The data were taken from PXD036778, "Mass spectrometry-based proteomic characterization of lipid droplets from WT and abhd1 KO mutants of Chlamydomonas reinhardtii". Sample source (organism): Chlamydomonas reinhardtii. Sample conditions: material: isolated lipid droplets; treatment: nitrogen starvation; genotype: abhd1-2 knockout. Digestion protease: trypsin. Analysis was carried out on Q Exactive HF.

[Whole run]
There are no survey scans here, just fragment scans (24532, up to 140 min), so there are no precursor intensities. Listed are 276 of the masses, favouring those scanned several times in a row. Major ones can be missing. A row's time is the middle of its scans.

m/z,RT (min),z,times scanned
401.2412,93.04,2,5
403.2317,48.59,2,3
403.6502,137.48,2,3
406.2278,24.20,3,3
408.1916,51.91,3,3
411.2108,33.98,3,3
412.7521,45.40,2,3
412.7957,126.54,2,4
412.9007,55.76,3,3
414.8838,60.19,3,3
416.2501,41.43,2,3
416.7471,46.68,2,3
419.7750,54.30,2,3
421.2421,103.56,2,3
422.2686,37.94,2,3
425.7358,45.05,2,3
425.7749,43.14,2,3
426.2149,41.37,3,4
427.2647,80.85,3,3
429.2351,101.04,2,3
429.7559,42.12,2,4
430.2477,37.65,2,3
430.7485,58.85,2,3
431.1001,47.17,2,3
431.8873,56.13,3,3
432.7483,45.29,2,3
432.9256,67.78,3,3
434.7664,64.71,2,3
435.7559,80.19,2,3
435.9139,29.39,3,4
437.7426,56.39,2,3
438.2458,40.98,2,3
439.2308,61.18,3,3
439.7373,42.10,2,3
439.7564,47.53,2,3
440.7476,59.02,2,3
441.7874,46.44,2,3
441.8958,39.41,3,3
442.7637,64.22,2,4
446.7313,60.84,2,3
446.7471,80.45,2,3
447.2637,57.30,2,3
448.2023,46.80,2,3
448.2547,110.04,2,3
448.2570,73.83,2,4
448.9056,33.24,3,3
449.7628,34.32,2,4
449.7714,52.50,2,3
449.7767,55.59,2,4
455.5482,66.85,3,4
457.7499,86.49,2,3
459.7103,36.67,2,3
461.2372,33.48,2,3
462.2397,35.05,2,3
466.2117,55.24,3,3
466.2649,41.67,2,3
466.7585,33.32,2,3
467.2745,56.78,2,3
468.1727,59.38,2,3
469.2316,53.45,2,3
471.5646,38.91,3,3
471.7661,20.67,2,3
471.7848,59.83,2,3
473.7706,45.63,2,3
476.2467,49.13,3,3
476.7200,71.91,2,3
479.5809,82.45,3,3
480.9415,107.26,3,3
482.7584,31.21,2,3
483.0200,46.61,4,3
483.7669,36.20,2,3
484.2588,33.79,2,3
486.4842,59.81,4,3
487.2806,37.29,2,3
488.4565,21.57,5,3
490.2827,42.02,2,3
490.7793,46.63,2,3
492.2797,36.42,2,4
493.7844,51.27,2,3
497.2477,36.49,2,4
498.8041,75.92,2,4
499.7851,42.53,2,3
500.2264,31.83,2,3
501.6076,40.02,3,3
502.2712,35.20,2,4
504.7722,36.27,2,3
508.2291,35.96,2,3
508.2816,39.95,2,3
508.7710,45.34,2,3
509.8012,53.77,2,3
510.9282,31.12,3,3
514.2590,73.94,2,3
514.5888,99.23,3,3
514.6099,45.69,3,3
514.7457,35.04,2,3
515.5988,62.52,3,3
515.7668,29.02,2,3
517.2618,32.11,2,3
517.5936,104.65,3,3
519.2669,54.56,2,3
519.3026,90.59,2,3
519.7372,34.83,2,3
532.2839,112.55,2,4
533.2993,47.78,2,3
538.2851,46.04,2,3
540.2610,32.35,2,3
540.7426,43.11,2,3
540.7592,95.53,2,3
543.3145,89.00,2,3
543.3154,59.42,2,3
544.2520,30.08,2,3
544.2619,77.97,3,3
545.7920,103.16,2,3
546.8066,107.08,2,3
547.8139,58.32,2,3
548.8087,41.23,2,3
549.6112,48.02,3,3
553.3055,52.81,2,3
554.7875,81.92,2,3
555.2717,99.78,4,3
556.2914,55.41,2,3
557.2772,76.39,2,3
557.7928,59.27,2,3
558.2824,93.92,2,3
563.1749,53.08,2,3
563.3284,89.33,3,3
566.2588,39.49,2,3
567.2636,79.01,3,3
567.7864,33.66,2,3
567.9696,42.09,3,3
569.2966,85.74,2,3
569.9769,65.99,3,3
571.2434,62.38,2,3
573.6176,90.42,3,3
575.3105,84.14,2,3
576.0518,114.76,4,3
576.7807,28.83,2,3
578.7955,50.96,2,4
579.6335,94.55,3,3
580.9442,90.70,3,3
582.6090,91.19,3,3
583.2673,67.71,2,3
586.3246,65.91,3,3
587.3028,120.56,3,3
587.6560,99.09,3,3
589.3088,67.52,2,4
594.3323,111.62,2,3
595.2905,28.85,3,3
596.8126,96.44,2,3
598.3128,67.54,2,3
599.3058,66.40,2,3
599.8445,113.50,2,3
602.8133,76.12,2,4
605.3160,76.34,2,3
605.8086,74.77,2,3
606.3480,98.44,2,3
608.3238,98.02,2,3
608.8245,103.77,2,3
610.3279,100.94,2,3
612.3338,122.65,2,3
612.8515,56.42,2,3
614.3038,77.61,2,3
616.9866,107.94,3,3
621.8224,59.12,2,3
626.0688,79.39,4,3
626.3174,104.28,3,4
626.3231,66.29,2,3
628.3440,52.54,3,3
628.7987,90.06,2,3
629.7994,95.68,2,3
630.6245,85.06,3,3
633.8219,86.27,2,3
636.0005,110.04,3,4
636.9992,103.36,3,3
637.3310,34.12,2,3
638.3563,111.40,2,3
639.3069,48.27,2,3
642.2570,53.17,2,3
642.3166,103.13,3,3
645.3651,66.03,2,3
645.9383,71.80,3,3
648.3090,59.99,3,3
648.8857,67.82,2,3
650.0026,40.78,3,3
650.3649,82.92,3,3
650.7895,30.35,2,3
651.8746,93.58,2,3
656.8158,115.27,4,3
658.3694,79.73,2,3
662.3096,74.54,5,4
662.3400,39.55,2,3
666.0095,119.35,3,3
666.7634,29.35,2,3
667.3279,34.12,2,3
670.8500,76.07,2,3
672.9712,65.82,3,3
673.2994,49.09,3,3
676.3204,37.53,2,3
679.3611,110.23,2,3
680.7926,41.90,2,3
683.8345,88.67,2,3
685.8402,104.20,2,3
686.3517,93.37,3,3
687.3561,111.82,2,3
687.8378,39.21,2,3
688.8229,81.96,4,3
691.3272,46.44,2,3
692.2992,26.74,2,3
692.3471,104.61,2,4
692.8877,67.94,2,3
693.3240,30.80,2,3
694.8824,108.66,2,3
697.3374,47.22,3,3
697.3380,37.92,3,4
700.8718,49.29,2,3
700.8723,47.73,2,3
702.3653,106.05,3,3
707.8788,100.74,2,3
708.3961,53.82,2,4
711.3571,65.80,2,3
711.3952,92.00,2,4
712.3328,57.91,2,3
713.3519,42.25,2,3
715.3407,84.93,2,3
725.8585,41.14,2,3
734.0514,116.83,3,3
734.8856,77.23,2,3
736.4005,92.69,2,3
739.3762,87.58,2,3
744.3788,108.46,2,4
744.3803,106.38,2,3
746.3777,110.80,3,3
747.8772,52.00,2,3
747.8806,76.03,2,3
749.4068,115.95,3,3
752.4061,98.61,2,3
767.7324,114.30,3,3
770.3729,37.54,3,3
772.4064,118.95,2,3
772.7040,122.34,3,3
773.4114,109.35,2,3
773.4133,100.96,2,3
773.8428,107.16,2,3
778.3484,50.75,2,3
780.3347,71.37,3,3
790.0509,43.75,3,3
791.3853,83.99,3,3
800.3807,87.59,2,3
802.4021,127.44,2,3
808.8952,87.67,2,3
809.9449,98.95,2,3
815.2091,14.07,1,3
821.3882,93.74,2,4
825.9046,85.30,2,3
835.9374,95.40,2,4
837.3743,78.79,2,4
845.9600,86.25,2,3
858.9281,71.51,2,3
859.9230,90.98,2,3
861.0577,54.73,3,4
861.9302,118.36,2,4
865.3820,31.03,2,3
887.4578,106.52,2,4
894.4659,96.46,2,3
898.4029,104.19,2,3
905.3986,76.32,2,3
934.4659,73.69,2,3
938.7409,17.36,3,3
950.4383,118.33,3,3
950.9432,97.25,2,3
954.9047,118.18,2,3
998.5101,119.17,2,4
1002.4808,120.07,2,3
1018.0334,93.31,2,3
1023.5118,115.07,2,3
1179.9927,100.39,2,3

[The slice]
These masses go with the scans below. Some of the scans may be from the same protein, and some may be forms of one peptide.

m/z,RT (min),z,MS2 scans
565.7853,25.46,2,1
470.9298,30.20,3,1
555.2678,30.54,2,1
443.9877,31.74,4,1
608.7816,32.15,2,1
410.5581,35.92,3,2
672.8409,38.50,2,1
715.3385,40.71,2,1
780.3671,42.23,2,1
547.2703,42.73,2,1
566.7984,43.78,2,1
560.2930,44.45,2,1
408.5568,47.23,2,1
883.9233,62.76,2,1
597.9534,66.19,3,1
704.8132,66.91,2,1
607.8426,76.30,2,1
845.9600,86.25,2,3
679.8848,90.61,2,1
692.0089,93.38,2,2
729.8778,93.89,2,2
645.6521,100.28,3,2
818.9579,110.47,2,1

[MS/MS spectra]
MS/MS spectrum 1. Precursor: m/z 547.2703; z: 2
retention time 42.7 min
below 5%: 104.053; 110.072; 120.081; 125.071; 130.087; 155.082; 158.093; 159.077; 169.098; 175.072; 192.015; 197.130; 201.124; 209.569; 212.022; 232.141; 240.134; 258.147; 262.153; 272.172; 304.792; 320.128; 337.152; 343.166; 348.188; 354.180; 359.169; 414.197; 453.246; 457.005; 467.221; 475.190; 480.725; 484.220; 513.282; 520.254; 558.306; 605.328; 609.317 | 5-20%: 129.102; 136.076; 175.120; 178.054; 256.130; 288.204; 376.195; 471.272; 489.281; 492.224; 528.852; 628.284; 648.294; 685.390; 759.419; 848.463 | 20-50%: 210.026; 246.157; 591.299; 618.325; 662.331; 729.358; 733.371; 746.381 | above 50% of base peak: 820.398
Ions assigned: 175.120 [y1], 246.157 [y2], 492.224 [y4], 591.299 [y5], 662.331 [y6], 733.371 [y7], 820.398 [y8], 175.072 [b2], 158.093 [y1-NH3], 256.130 [b3-H2O], 343.166 [b4-H2O], 414.197 [b5-H2O], 159.077 [internal SA], 240.134 [internal VSA-H2O], 258.147 [internal VSA], 104.053 [imm. M]
Top hit: SSVSAAVMDAR
ID confidence: 0.99
Source protein: SEC7 domain-containing protein (CHLRE_09g390319v5, A0A2K3DE29)

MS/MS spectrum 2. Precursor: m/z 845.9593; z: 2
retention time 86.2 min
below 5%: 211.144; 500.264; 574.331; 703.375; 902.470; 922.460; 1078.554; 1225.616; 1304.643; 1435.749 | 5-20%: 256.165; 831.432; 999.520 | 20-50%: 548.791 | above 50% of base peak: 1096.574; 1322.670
Ions assigned: 574.331 [y6], 703.375 [y7], 831.432 [y9], 902.470 [y10], 999.520 [y11], 500.264 [y11++], 1096.574 [y12], 548.791 [y12++], 1225.616 [y13], 1322.670 [y14], 1435.749 [y15], 256.165 [b3], 1078.554 [y12-H2O], 211.144 [internal LP]
Top hit: AALLPEPPAGAEGSAAIR
ID confidence: 0.99
Source protein: UBX domain-containing protein (CHLRE_03g200100v5, A0A2K3DZI1)

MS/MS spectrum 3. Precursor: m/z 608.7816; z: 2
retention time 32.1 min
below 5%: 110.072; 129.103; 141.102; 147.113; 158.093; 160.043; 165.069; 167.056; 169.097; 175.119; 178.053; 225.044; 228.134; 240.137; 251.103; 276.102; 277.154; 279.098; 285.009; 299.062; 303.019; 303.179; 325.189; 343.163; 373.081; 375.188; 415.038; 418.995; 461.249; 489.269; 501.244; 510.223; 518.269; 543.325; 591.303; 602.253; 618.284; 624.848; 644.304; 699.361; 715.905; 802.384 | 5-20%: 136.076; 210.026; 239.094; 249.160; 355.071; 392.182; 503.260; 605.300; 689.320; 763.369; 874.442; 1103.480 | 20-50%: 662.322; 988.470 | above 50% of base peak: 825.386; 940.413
Ions assigned: 175.119 [y1], 461.249 [y4], 518.269 [y5], 605.300 [y6], 662.322 [y7], 825.386 [y8], 940.413 [y9], 1103.480 [y10], 277.154 [b2], 392.182 [b3], 158.093 [y1-NH3], 501.244 [y5-NH3], 249.160 [a2], 251.103 [internal YD-CO], 279.098 [internal YD], 136.076 [imm. Y]
Top hit: LYDYGSGTANR
ID confidence: 0.99
Source protein: Partial AB-hydrolase lipase domain-containing protein (CHLRE_12g541352v5, A0A2K3D712)

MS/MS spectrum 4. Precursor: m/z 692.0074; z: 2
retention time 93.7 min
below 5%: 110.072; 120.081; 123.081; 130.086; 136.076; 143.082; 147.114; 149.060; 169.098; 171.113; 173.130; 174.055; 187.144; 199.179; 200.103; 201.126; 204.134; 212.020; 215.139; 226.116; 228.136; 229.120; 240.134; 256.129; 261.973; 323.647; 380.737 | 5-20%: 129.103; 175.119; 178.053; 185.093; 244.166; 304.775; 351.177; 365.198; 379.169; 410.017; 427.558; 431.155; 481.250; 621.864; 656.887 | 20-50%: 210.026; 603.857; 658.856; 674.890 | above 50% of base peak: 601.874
Ions assigned: -
Top hit: no confident match

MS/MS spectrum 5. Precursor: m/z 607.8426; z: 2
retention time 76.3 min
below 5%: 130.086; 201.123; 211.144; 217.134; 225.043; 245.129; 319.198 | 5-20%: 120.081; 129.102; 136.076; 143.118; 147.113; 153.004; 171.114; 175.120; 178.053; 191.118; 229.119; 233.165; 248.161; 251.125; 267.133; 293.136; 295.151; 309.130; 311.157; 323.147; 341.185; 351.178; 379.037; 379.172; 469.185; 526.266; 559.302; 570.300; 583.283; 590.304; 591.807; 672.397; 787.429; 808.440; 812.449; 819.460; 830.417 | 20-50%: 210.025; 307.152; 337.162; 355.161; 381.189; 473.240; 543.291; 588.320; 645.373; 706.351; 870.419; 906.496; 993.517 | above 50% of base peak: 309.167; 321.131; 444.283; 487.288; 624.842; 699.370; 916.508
Ions assigned: 147.113 [y1], 248.161 [y2], 444.283 [y4], 559.302 [y5], 672.397 [y6], 819.460 [y7], 916.508 [y8], 171.114 [b2], 543.291 [b5], 129.102 [y1-H2O], 130.086 [y1-NH3], 526.266 [b5-NH3], 143.118 [a2], 473.240 [internal PFID], 120.081 [imm. F]
Top hit: AVQPFIDPVTK
ID confidence: 0.99
Source protein: Uncharacterized protein (CHLRE_03g210961v5, A8JBW3)

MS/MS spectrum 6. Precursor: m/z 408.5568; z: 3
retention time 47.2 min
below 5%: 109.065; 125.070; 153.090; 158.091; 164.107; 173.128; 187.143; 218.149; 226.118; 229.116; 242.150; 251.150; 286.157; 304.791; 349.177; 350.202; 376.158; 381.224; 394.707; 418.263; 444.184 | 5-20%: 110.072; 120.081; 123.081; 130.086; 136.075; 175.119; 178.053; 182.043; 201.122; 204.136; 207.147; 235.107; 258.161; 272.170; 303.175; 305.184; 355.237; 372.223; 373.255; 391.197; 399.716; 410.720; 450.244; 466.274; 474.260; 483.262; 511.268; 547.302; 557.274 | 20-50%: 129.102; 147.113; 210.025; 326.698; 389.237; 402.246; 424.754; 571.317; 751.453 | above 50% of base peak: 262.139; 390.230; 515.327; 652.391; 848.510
Ions assigned: 175.119 [y1], 303.175 [y3], 402.246 [y4], 515.327 [y5], 652.391 [y6], 326.698 [y6++], 751.453 [y7], 848.510 [y8], 424.754 [y8++], 229.116 [b2], 376.158 [b3], 158.091 [y1-NH3], 286.157 [y3-NH3], 201.122 [a2], 251.150 [internal HL], 110.072 [imm. H]
Top hit: LDM(ox)PVHLVAGR
ID confidence: 0.99
Source protein: Partial AB-hydrolase lipase domain-containing protein (CHLRE_12g541352v5, A0A2K3D712)

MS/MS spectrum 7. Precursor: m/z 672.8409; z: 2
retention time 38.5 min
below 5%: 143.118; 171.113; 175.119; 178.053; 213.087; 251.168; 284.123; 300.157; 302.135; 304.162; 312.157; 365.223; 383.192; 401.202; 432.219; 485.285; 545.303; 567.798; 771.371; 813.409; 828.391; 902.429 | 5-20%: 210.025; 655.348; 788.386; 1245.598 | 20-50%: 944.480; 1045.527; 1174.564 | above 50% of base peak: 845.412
Ions assigned: 175.119 [y1], 304.162 [y2], 432.219 [y3], 545.303 [y4], 788.386 [y6], 845.412 [y7], 944.480 [y8], 1045.527 [y9], 1174.564 [y10], 1245.598 [y11], 171.113 [b2], 300.157 [b3], 401.202 [b4], 655.348 [y5-H2O], 771.371 [y6-NH3], 828.391 [y7-NH3], 383.192 [b4-H2O], 143.118 [a2], 284.123 [internal AET-H2O], 302.135 [internal AET]
Top hit: VAETVGDQLQER
ID confidence: 0.99
Source protein: SEC7 domain-containing protein (CHLRE_09g390319v5, A0A2K3DE29)

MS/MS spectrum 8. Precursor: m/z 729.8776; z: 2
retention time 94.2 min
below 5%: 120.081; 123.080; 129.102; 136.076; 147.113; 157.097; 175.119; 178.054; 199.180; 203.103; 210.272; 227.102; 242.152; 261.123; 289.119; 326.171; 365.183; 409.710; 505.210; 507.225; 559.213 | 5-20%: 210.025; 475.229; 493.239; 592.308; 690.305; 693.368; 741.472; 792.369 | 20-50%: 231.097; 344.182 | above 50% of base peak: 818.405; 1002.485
Ions assigned: 147.113 [y1], 365.183 [y2], 493.239 [y3], 592.308 [y4], 818.405 [y6], 409.710 [y6++], 1002.485 [y8], 231.097 [b2], 344.182 [b3], 129.102 [y1-H2O], 475.229 [y3-H2O], 326.171 [b3-H2O], 203.103 [a2], 227.102 [internal PE]
Top hit: TELLPSPEVQW(diox)K
ID confidence: 0.90
Source protein: Uncharacterized protein (CHLRE_01g002500v5, A0A2K3E4T1)

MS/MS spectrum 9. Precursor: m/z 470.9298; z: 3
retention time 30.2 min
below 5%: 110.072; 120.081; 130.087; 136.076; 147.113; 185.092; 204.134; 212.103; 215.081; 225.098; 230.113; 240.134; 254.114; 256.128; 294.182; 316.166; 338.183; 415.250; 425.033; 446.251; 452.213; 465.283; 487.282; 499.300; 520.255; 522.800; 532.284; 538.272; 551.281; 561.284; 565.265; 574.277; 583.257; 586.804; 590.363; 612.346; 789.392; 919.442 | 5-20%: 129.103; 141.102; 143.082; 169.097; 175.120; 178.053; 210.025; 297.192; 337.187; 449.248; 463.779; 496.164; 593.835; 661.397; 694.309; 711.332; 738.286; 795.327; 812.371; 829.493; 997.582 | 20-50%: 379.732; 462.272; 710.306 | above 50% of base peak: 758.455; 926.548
Ions assigned: 147.113 [y1], 294.182 [y2], 462.272 [y4], 590.363 [y5], 661.397 [y6], 758.455 [y7], 379.732 [y7++], 829.493 [y8], 415.250 [y8++], 926.548 [y9], 463.779 [y9++], 997.582 [y10], 499.300 [y10++], 143.082 [b2], 230.113 [b3], 129.103 [y1-H2O], 130.087 [y1-NH3], 212.103 [b3-H2O], 141.102 [internal PA-CO], 169.097 [internal PA], 185.092 [internal SP], 240.134 [internal APA], 256.128 [internal SPA], 297.192 [internal PAK], 316.166 [internal PAF], 337.187 [internal PAPA], 465.283 [internal PAPAK], 612.346 [internal PAKPAF], 120.081 [imm. F]
Top hit: AASSPAPAPAKPAFK
ID confidence: 0.99
Source protein: Uncharacterized protein (CHLRE_17g713350v5, A8JDE3)

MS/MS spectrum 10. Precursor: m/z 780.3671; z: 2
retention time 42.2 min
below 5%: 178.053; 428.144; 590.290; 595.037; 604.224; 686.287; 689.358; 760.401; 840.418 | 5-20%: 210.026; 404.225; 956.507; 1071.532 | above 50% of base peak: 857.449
Ions assigned: 404.225 [y4], 590.290 [y6], 689.358 [y7], 760.401 [y8], 857.449 [y9], 956.507 [y10], 1071.532 [y11], 604.224 [b7], 840.418 [y9-NH3]
Top hit: ASEGGSDVPAVADAASR
ID confidence: 0.90
Source protein: SEC7 domain-containing protein (CHLRE_09g390319v5, A0A2K3DE29)

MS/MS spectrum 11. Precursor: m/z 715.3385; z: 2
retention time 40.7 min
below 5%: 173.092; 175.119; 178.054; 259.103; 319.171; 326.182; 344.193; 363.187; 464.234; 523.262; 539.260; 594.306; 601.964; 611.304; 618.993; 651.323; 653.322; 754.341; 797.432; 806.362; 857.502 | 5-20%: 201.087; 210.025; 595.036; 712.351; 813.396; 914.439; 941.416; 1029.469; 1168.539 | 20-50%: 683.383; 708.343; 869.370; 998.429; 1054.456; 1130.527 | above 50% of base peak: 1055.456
Ions assigned: 363.187 [y3], 464.234 [y4], 611.304 [y5], 712.351 [y6], 813.396 [y7], 914.439 [y8], 1029.469 [y9], 1130.527 [y10], 201.087 [b2], 173.092 [a2]
Top hit: AEVTDTTTFTSEK
ID confidence: 0.99
Source protein: SEC7 domain-containing protein (CHLRE_09g390319v5, A0A2K3DE29)

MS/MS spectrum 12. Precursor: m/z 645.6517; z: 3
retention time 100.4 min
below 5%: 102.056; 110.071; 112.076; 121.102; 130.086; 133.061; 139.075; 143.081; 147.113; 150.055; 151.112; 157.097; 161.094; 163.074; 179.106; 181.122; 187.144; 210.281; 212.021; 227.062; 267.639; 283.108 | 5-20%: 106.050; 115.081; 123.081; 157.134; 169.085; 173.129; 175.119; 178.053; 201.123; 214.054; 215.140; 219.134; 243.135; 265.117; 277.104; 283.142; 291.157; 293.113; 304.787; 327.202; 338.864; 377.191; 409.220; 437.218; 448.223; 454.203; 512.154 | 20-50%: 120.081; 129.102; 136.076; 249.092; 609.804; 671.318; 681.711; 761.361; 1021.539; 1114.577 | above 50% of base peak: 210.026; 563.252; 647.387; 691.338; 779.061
Ions assigned: 106.050 [y1], 219.134 [y2], 249.092 [b2], 377.191 [b3], 448.223 [b4], 563.252 [b5], 761.361 [b7], 609.804 [b11++], 691.338 [b12++], 201.123 [y2-H2O], 327.202 [internal PTK], 102.056 [imm. E], 120.081 [imm. F], 136.076 [imm. Y]
Top hit: TM(ox)KADPTKSLEYFSTLS
ID confidence: 0.99
Source protein: Peroxiredoxin (CHLRE_02g114600v5, A8I2V3)

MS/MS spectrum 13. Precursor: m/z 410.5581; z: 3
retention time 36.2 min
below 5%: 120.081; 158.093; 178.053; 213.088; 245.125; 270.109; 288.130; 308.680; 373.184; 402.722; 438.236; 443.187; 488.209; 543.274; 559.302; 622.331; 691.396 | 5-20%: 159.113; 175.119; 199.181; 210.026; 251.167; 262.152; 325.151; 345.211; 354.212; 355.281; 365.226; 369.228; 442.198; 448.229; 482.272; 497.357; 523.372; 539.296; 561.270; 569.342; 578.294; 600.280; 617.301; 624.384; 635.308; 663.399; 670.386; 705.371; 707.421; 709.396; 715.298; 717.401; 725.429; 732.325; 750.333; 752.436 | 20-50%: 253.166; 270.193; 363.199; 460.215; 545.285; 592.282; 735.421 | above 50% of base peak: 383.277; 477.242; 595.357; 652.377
Ions assigned: 175.119 [y1], 262.152 [y2], 363.199 [y3], 477.242 [y4], 578.294 [y5], 635.308 [y6], 750.333 [y7], 270.193 [b2], 383.277 [b3], 595.357 [b5], 652.377 [b6], 158.093 [y1-NH3], 245.125 [y2-NH3], 460.215 [y4-NH3], 617.301 [y6-H2O], 732.325 [y7-H2O], 253.166 [b2-NH3], 735.421 [b7-H2O], 355.281 [a3], 624.384 [a6], 213.088 [internal PD], 270.109 [internal PDG], 482.272 [internal RLPD]
Top hit: LRLPDGTNTSR
ID confidence: 0.99
Source protein: UBX domain-containing protein (CHLRE_03g200100v5, A0A2K3DZI1)

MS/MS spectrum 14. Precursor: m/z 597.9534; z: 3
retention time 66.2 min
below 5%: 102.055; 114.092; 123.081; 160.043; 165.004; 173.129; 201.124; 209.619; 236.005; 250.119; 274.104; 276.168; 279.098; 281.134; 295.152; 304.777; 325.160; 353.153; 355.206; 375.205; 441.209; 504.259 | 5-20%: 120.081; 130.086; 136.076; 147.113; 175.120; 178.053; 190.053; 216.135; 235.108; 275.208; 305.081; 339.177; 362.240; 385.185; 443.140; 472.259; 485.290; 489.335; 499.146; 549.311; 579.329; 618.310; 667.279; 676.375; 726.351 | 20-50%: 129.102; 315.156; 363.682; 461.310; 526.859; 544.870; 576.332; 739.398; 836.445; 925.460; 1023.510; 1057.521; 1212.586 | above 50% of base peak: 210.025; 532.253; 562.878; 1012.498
Ions assigned: 147.113 [y1], 275.208 [y2], 362.240 [y3], 461.310 [y4], 576.332 [y5], 739.398 [y6], 925.460 [y8], 1012.498 [y9], 190.053 [b1], 305.081 [b2], 667.279 [b5], 129.102 [y1-H2O], 130.086 [y1-NH3], 274.104 [internal SGE], 102.055 [imm. E], 120.081 [imm. F], 136.076 [imm. Y]
Top hit: (ac)-M(ox)DFKSISGEYDVSKK
ID confidence: 0.99
Source protein: Uncharacterized protein (CHLRE_01g002500v5, A0A2K3E4T1)

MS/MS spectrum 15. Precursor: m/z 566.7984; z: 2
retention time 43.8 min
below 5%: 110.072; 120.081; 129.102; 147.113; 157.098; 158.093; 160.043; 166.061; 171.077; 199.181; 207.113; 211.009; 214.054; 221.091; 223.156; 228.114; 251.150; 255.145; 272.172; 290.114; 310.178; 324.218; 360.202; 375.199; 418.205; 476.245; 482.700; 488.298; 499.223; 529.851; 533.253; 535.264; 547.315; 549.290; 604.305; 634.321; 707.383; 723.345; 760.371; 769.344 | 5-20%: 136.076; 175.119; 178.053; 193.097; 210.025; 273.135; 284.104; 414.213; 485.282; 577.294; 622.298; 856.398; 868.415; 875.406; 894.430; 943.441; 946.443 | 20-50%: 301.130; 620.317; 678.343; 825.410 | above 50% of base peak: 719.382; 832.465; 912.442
Ions assigned: 175.119 [y1], 272.172 [y2], 620.317 [y5], 719.382 [y6], 832.465 [y7], 301.130 [b2], 414.213 [b3], 158.093 [y1-NH3], 255.145 [y2-NH3], 418.205 [y3-NH3], 273.135 [a2], 223.156 [internal HL-CO], 251.150 [internal HL], 110.072 [imm. H], 136.076 [imm. Y]
Top hit: YHLVANYPR
ID confidence: 0.99
Source protein: UBX domain-containing protein (CHLRE_03g200100v5, A0A2K3DZI1)
Further peaks fit a co-eluting peptide: GYSFTTTAER (2+, m/z 566.77): 221.091 [b2], 375.199 [y3], 476.245 [y4], 577.294 [y5], 678.343 [y6], 825.410 [y7], 912.442 [y8]

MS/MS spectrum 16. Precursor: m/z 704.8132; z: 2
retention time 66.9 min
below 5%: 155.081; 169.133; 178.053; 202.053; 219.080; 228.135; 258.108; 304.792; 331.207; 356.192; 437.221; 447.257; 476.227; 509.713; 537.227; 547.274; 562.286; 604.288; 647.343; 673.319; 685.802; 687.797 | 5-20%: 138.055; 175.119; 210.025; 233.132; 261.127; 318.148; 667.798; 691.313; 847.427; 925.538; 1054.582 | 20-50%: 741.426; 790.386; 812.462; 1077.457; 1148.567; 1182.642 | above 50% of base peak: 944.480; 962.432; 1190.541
Ions assigned: 175.119 [y1], 476.227 [y3], 604.288 [y4], 691.313 [y5], 790.386 [y6], 962.432 [y8], 1077.457 [y9], 1190.541 [y10], 219.080 [b2], 155.081 [b2-CH4SO], 233.132 [internal M(ox)L-CO], 261.127 [internal M(ox)L]
Top hit: AM(ox)LDGDVSQWDR
ID confidence: 0.99
Source protein: Partial AB-hydrolase lipase domain-containing protein (CHLRE_12g541352v5, A0A2K3D712)

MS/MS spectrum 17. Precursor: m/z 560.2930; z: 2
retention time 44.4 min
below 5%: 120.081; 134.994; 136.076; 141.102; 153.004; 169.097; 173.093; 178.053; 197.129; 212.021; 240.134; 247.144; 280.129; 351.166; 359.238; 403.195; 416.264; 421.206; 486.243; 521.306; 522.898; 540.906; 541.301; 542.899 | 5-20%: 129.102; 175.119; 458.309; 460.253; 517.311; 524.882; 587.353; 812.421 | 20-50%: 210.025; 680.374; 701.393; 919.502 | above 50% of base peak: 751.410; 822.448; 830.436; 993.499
Ions assigned: 175.119 [y1], 359.238 [y3], 416.264 [y4], 517.311 [y5], 680.374 [y6], 751.410 [y7], 822.448 [y8], 919.502 [y9], 460.253 [y9++], 280.129 [b3-H2O], 351.166 [b4-H2O], 173.093 [a2], 141.102 [internal AP-CO], 169.097 [internal AP], 240.134 [internal APA], 403.195 [internal PAAY], 136.076 [imm. Y]
Top hit: EAPAAYTGLAR
ID confidence: 0.99
Source protein: Partial AB-hydrolase lipase domain-containing protein (CHLRE_12g541352v5, A0A2K3D712)

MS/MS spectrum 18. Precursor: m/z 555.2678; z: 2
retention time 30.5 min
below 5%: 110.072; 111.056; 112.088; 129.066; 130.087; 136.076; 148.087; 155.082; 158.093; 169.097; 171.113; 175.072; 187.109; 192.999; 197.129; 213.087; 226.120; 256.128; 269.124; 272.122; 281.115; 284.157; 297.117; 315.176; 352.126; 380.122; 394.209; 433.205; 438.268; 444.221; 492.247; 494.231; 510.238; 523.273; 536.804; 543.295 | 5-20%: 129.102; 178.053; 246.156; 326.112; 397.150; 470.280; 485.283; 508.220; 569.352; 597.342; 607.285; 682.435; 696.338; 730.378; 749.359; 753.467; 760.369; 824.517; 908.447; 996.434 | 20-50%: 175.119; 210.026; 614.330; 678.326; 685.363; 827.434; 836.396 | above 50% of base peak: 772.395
Compared with scan 1, the neutral mass is about 15.99 Da heavier. Shared peaks include scan 1's b2, y1 and y2. Moved by the same mass: scan 1's y4 to 508.220, y5 to 607.285, y6 to 678.326, y8 to 836.396.
Ions assigned: 175.119 [y1], 246.156 [y2], 508.220 [y4], 607.285 [y5], 678.326 [y6], 836.396 [y8], 175.072 [b2], 749.359 [b8], 158.093 [y1-NH3], 444.221 [y4-CH4SO], 614.330 [y6-CH4SO], 685.363 [y7-CH4SO], 772.395 [y8-CH4SO], 256.128 [b3-H2O], 523.273 [p-CH4SO++], 112.088 [imm. R-NH3]
Top hit: SSVSAAVM(ox)DAR
ID confidence: 0.99
Source protein: SEC7 domain-containing protein (CHLRE_09g390319v5, A0A2K3DE29)

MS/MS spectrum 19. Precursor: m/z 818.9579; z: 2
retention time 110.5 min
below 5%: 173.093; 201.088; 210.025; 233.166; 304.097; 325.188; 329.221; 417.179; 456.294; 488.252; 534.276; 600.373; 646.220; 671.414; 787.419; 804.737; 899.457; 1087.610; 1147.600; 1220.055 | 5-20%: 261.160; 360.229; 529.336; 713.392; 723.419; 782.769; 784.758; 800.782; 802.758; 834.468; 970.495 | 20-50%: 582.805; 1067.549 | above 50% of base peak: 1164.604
Ions assigned: 456.294 [y4], 713.392 [y7], 899.457 [y9], 970.495 [y10], 1067.549 [y11], 534.276 [y11++], 1164.604 [y12], 582.805 [y12++], 261.160 [b2], 360.229 [b3], 233.166 [a2], 173.093 [internal AE-CO], 201.088 [internal AE]
Top hit: IFVLPPAGEGAEPLAR
ID confidence: 0.99
Source protein: DAGKc domain-containing protein (CHLRE_12g530550v5, A0A2K3D4S3)

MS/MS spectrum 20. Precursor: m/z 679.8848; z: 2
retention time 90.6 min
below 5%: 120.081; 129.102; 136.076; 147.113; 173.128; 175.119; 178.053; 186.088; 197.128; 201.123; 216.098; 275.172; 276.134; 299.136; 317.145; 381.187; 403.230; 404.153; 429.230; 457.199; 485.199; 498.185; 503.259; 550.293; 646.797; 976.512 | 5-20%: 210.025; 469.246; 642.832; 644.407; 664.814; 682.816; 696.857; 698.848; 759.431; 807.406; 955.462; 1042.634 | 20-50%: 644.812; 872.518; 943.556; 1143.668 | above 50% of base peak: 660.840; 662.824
Ions assigned: 175.119 [y1], 644.407 [y6], 759.431 [y7], 872.518 [y8], 943.556 [y9], 1042.634 [y10], 1143.668 [y11], 216.098 [b2], 317.145 [b3], 299.136 [b3-H2O], 469.246 [b5-H2O]
Top hit: SQTVALDSGVLLR
ID confidence: 0.99
Source protein: DUF7906 domain-containing protein (CHLRE_10g463300v5, A0A2K3DC25)

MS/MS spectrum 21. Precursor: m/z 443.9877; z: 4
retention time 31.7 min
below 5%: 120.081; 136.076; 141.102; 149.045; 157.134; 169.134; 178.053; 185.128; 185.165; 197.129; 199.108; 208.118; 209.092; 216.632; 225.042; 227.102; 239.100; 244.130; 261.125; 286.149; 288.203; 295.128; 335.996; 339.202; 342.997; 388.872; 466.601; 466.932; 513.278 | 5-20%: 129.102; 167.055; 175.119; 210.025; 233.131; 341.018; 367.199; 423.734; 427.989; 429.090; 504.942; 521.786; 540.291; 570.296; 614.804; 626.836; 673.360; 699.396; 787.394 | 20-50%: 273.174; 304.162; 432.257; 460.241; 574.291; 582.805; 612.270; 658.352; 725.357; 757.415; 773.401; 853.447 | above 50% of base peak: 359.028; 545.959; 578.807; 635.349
Ions assigned: 175.119 [y1], 304.162 [y2], 432.257 [y3], 216.632 [y3++], 273.174 [y4++], 757.415 [y6], 521.786 [y8++], 578.807 [y9++], 635.349 [y10++], 699.396 [y11++], 466.601 [y11+++], 504.942 [y12+++], 261.125 [b2], 614.804 [b10++], 286.149 [y2-H2O], 208.118 [y3-NH3++], 570.296 [y9-NH3++], 626.836 [y10-NH3++], 197.129 [b2-CH4SO], 233.131 [a2], 427.989 [p-CH4SO++++], 244.130 [internal DK], 513.278 [internal LNER], 466.932 [y11+++ isotope]
Top hit: M(ox)LDKLNERPDLKER
ID confidence: 0.99
Source protein: Uncharacterized protein (CHLRE_05g240800v5, A8J843)

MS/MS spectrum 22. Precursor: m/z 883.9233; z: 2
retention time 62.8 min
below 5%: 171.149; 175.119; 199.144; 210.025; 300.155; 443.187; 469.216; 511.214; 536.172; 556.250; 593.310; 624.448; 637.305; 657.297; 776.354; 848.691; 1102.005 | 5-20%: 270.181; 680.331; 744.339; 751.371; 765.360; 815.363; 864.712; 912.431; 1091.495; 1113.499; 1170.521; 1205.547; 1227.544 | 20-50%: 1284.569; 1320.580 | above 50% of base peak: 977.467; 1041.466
Ions assigned: 175.119 [y1], 469.216 [y3], 556.250 [y4], 657.297 [y5], 744.339 [y6], 815.363 [y7], 1041.466 [y9], 199.144 [b2], 270.181 [b3], 680.331 [y6-CH4SO], 751.371 [y7-CH4SO], 977.467 [y9-CH4SO], 1205.547 [y11-CH4SO], 1320.580 [y12-CH4SO], 776.354 [y14-NH3++], 171.149 [a2], 300.155 [internal AID]
Top hit: VVAIDNNPEASTSFM(ox)R
ID confidence: 0.99
Source protein: SEC7 domain-containing protein (CHLRE_09g390319v5, A0A2K3DE29)
Further peaks fit a co-eluting peptide: FSSC(cam)GGGGGSFGAGGGFGSR (2+, m/z 883.38): 637.305 [y7], 765.360 [y9], 912.431 [y10], 1113.499 [y13], 1170.521 [y14], 1227.544 [y15], 1284.569 [y16]

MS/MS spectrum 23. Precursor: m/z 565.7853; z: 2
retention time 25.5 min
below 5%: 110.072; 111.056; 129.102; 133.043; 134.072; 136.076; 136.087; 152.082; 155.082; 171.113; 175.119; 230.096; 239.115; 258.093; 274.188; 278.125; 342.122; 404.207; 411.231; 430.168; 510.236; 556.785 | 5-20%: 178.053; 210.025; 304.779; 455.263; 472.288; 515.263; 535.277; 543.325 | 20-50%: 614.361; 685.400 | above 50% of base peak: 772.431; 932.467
Ions assigned: 175.119 [y1], 274.188 [y2], 472.288 [y4], 543.325 [y5], 614.361 [y6], 685.400 [y7], 772.431 [y8], 932.467 [y9], 515.263 [y10++], 455.263 [y4-NH3], 171.113 [a2], 556.785 [p-H2O++], 230.096 [internal PC(cam)-CO], 258.093 [internal PC(cam)], 133.043 [imm. C(cam)]
Top hit: TPC(cam)SAAAPTVR
ID confidence: 0.99
Source protein: Partial AB-hydrolase lipase domain-containing protein (CHLRE_12g541352v5, A0A2K3D712)

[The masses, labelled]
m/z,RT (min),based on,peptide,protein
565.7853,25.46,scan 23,TPC(cam)SAAAPTVR,Partial AB-hydrolase lipase domain-containing protein (A0A2K3D712)
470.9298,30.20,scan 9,AASSPAPAPAKPAFK,Uncharacterized protein (A8JDE3)
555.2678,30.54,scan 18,SSVSAAVM(ox)DAR,SEC7 domain-containing protein (A0A2K3DE29)
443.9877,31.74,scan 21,M(ox)LDKLNERPDLKER,Uncharacterized protein (A8J843)
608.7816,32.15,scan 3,LYDYGSGTANR,Partial AB-hydrolase lipase domain-containing protein (A0A2K3D712)
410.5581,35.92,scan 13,LRLPDGTNTSR,UBX domain-containing protein (A0A2K3DZI1)
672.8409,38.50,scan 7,VAETVGDQLQER,SEC7 domain-containing protein (A0A2K3DE29)
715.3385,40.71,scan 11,AEVTDTTTFTSEK,SEC7 domain-containing protein (A0A2K3DE29)
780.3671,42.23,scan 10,ASEGGSDVPAVADAASR,SEC7 domain-containing protein (A0A2K3DE29)
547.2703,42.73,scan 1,SSVSAAVMDAR,SEC7 domain-containing protein (A0A2K3DE29)
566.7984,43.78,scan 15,YHLVANYPR,UBX domain-containing protein (A0A2K3DZI1)
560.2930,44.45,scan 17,EAPAAYTGLAR,Partial AB-hydrolase lipase domain-containing protein (A0A2K3D712)
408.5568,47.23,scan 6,LDM(ox)PVHLVAGR,Partial AB-hydrolase lipase domain-containing protein (A0A2K3D712)
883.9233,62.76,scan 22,VVAIDNNPEASTSFM(ox)R,SEC7 domain-containing protein (A0A2K3DE29)
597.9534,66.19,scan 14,(ac)-M(ox)DFKSISGEYDVSKK,Uncharacterized protein (A0A2K3E4T1)
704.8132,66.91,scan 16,AM(ox)LDGDVSQWDR,Partial AB-hydrolase lipase domain-containing protein (A0A2K3D712)
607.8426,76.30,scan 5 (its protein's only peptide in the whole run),AVQPFIDPVTK,Uncharacterized protein (A8JBW3) (rests on one peptide)
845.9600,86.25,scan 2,AALLPEPPAGAEGSAAIR,UBX domain-containing protein (A0A2K3DZI1)
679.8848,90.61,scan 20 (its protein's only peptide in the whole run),SQTVALDSGVLLR,DUF7906 domain-containing protein (A0A2K3DC25) (rests on one peptide)
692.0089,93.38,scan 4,unlabelled,-
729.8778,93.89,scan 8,TELLPSPEVQW(diox)K,Uncharacterized protein (A0A2K3E4T1)
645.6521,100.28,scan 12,TM(ox)KADPTKSLEYFSTLS,Peroxiredoxin (A8I2V3)
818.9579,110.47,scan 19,IFVLPPAGEGAEPLAR,DAGKc domain-containing protein (A0A2K3D4S3)

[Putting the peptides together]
- Scans 1, 7, 10, 11, 18 and 22: 5 peptides of SEC7 domain-containing protein (CHLRE_09g390319v5, A0A2K3DE29). These scans cover residues 421-431, 529-545, 1209-1220, 1651-1666 and 1866-1878 of its 2380 residues.
- Scans 2, 13 and 15: 3 peptides of UBX domain-containing protein (CHLRE_03g200100v5, A0A2K3DZI1). These scans cover residues 425-453 and 479-487 of its 517 residues.
- Scans 3, 6, 16, 17 and 23: 5 peptides of Partial AB-hydrolase lipase domain-containing protein (CHLRE_12g541352v5, A0A2K3D712). These scans cover residues 251-261, 551-561, 1210-1221, 1255-1265 and 1283-1293 of its 1347 residues.
- Scans 8 and 14: 2 peptides of Uncharacterized protein (CHLRE_01g002500v5, A0A2K3E4T1). These scans cover residues 1-15 and 86-97 of its 243 residues.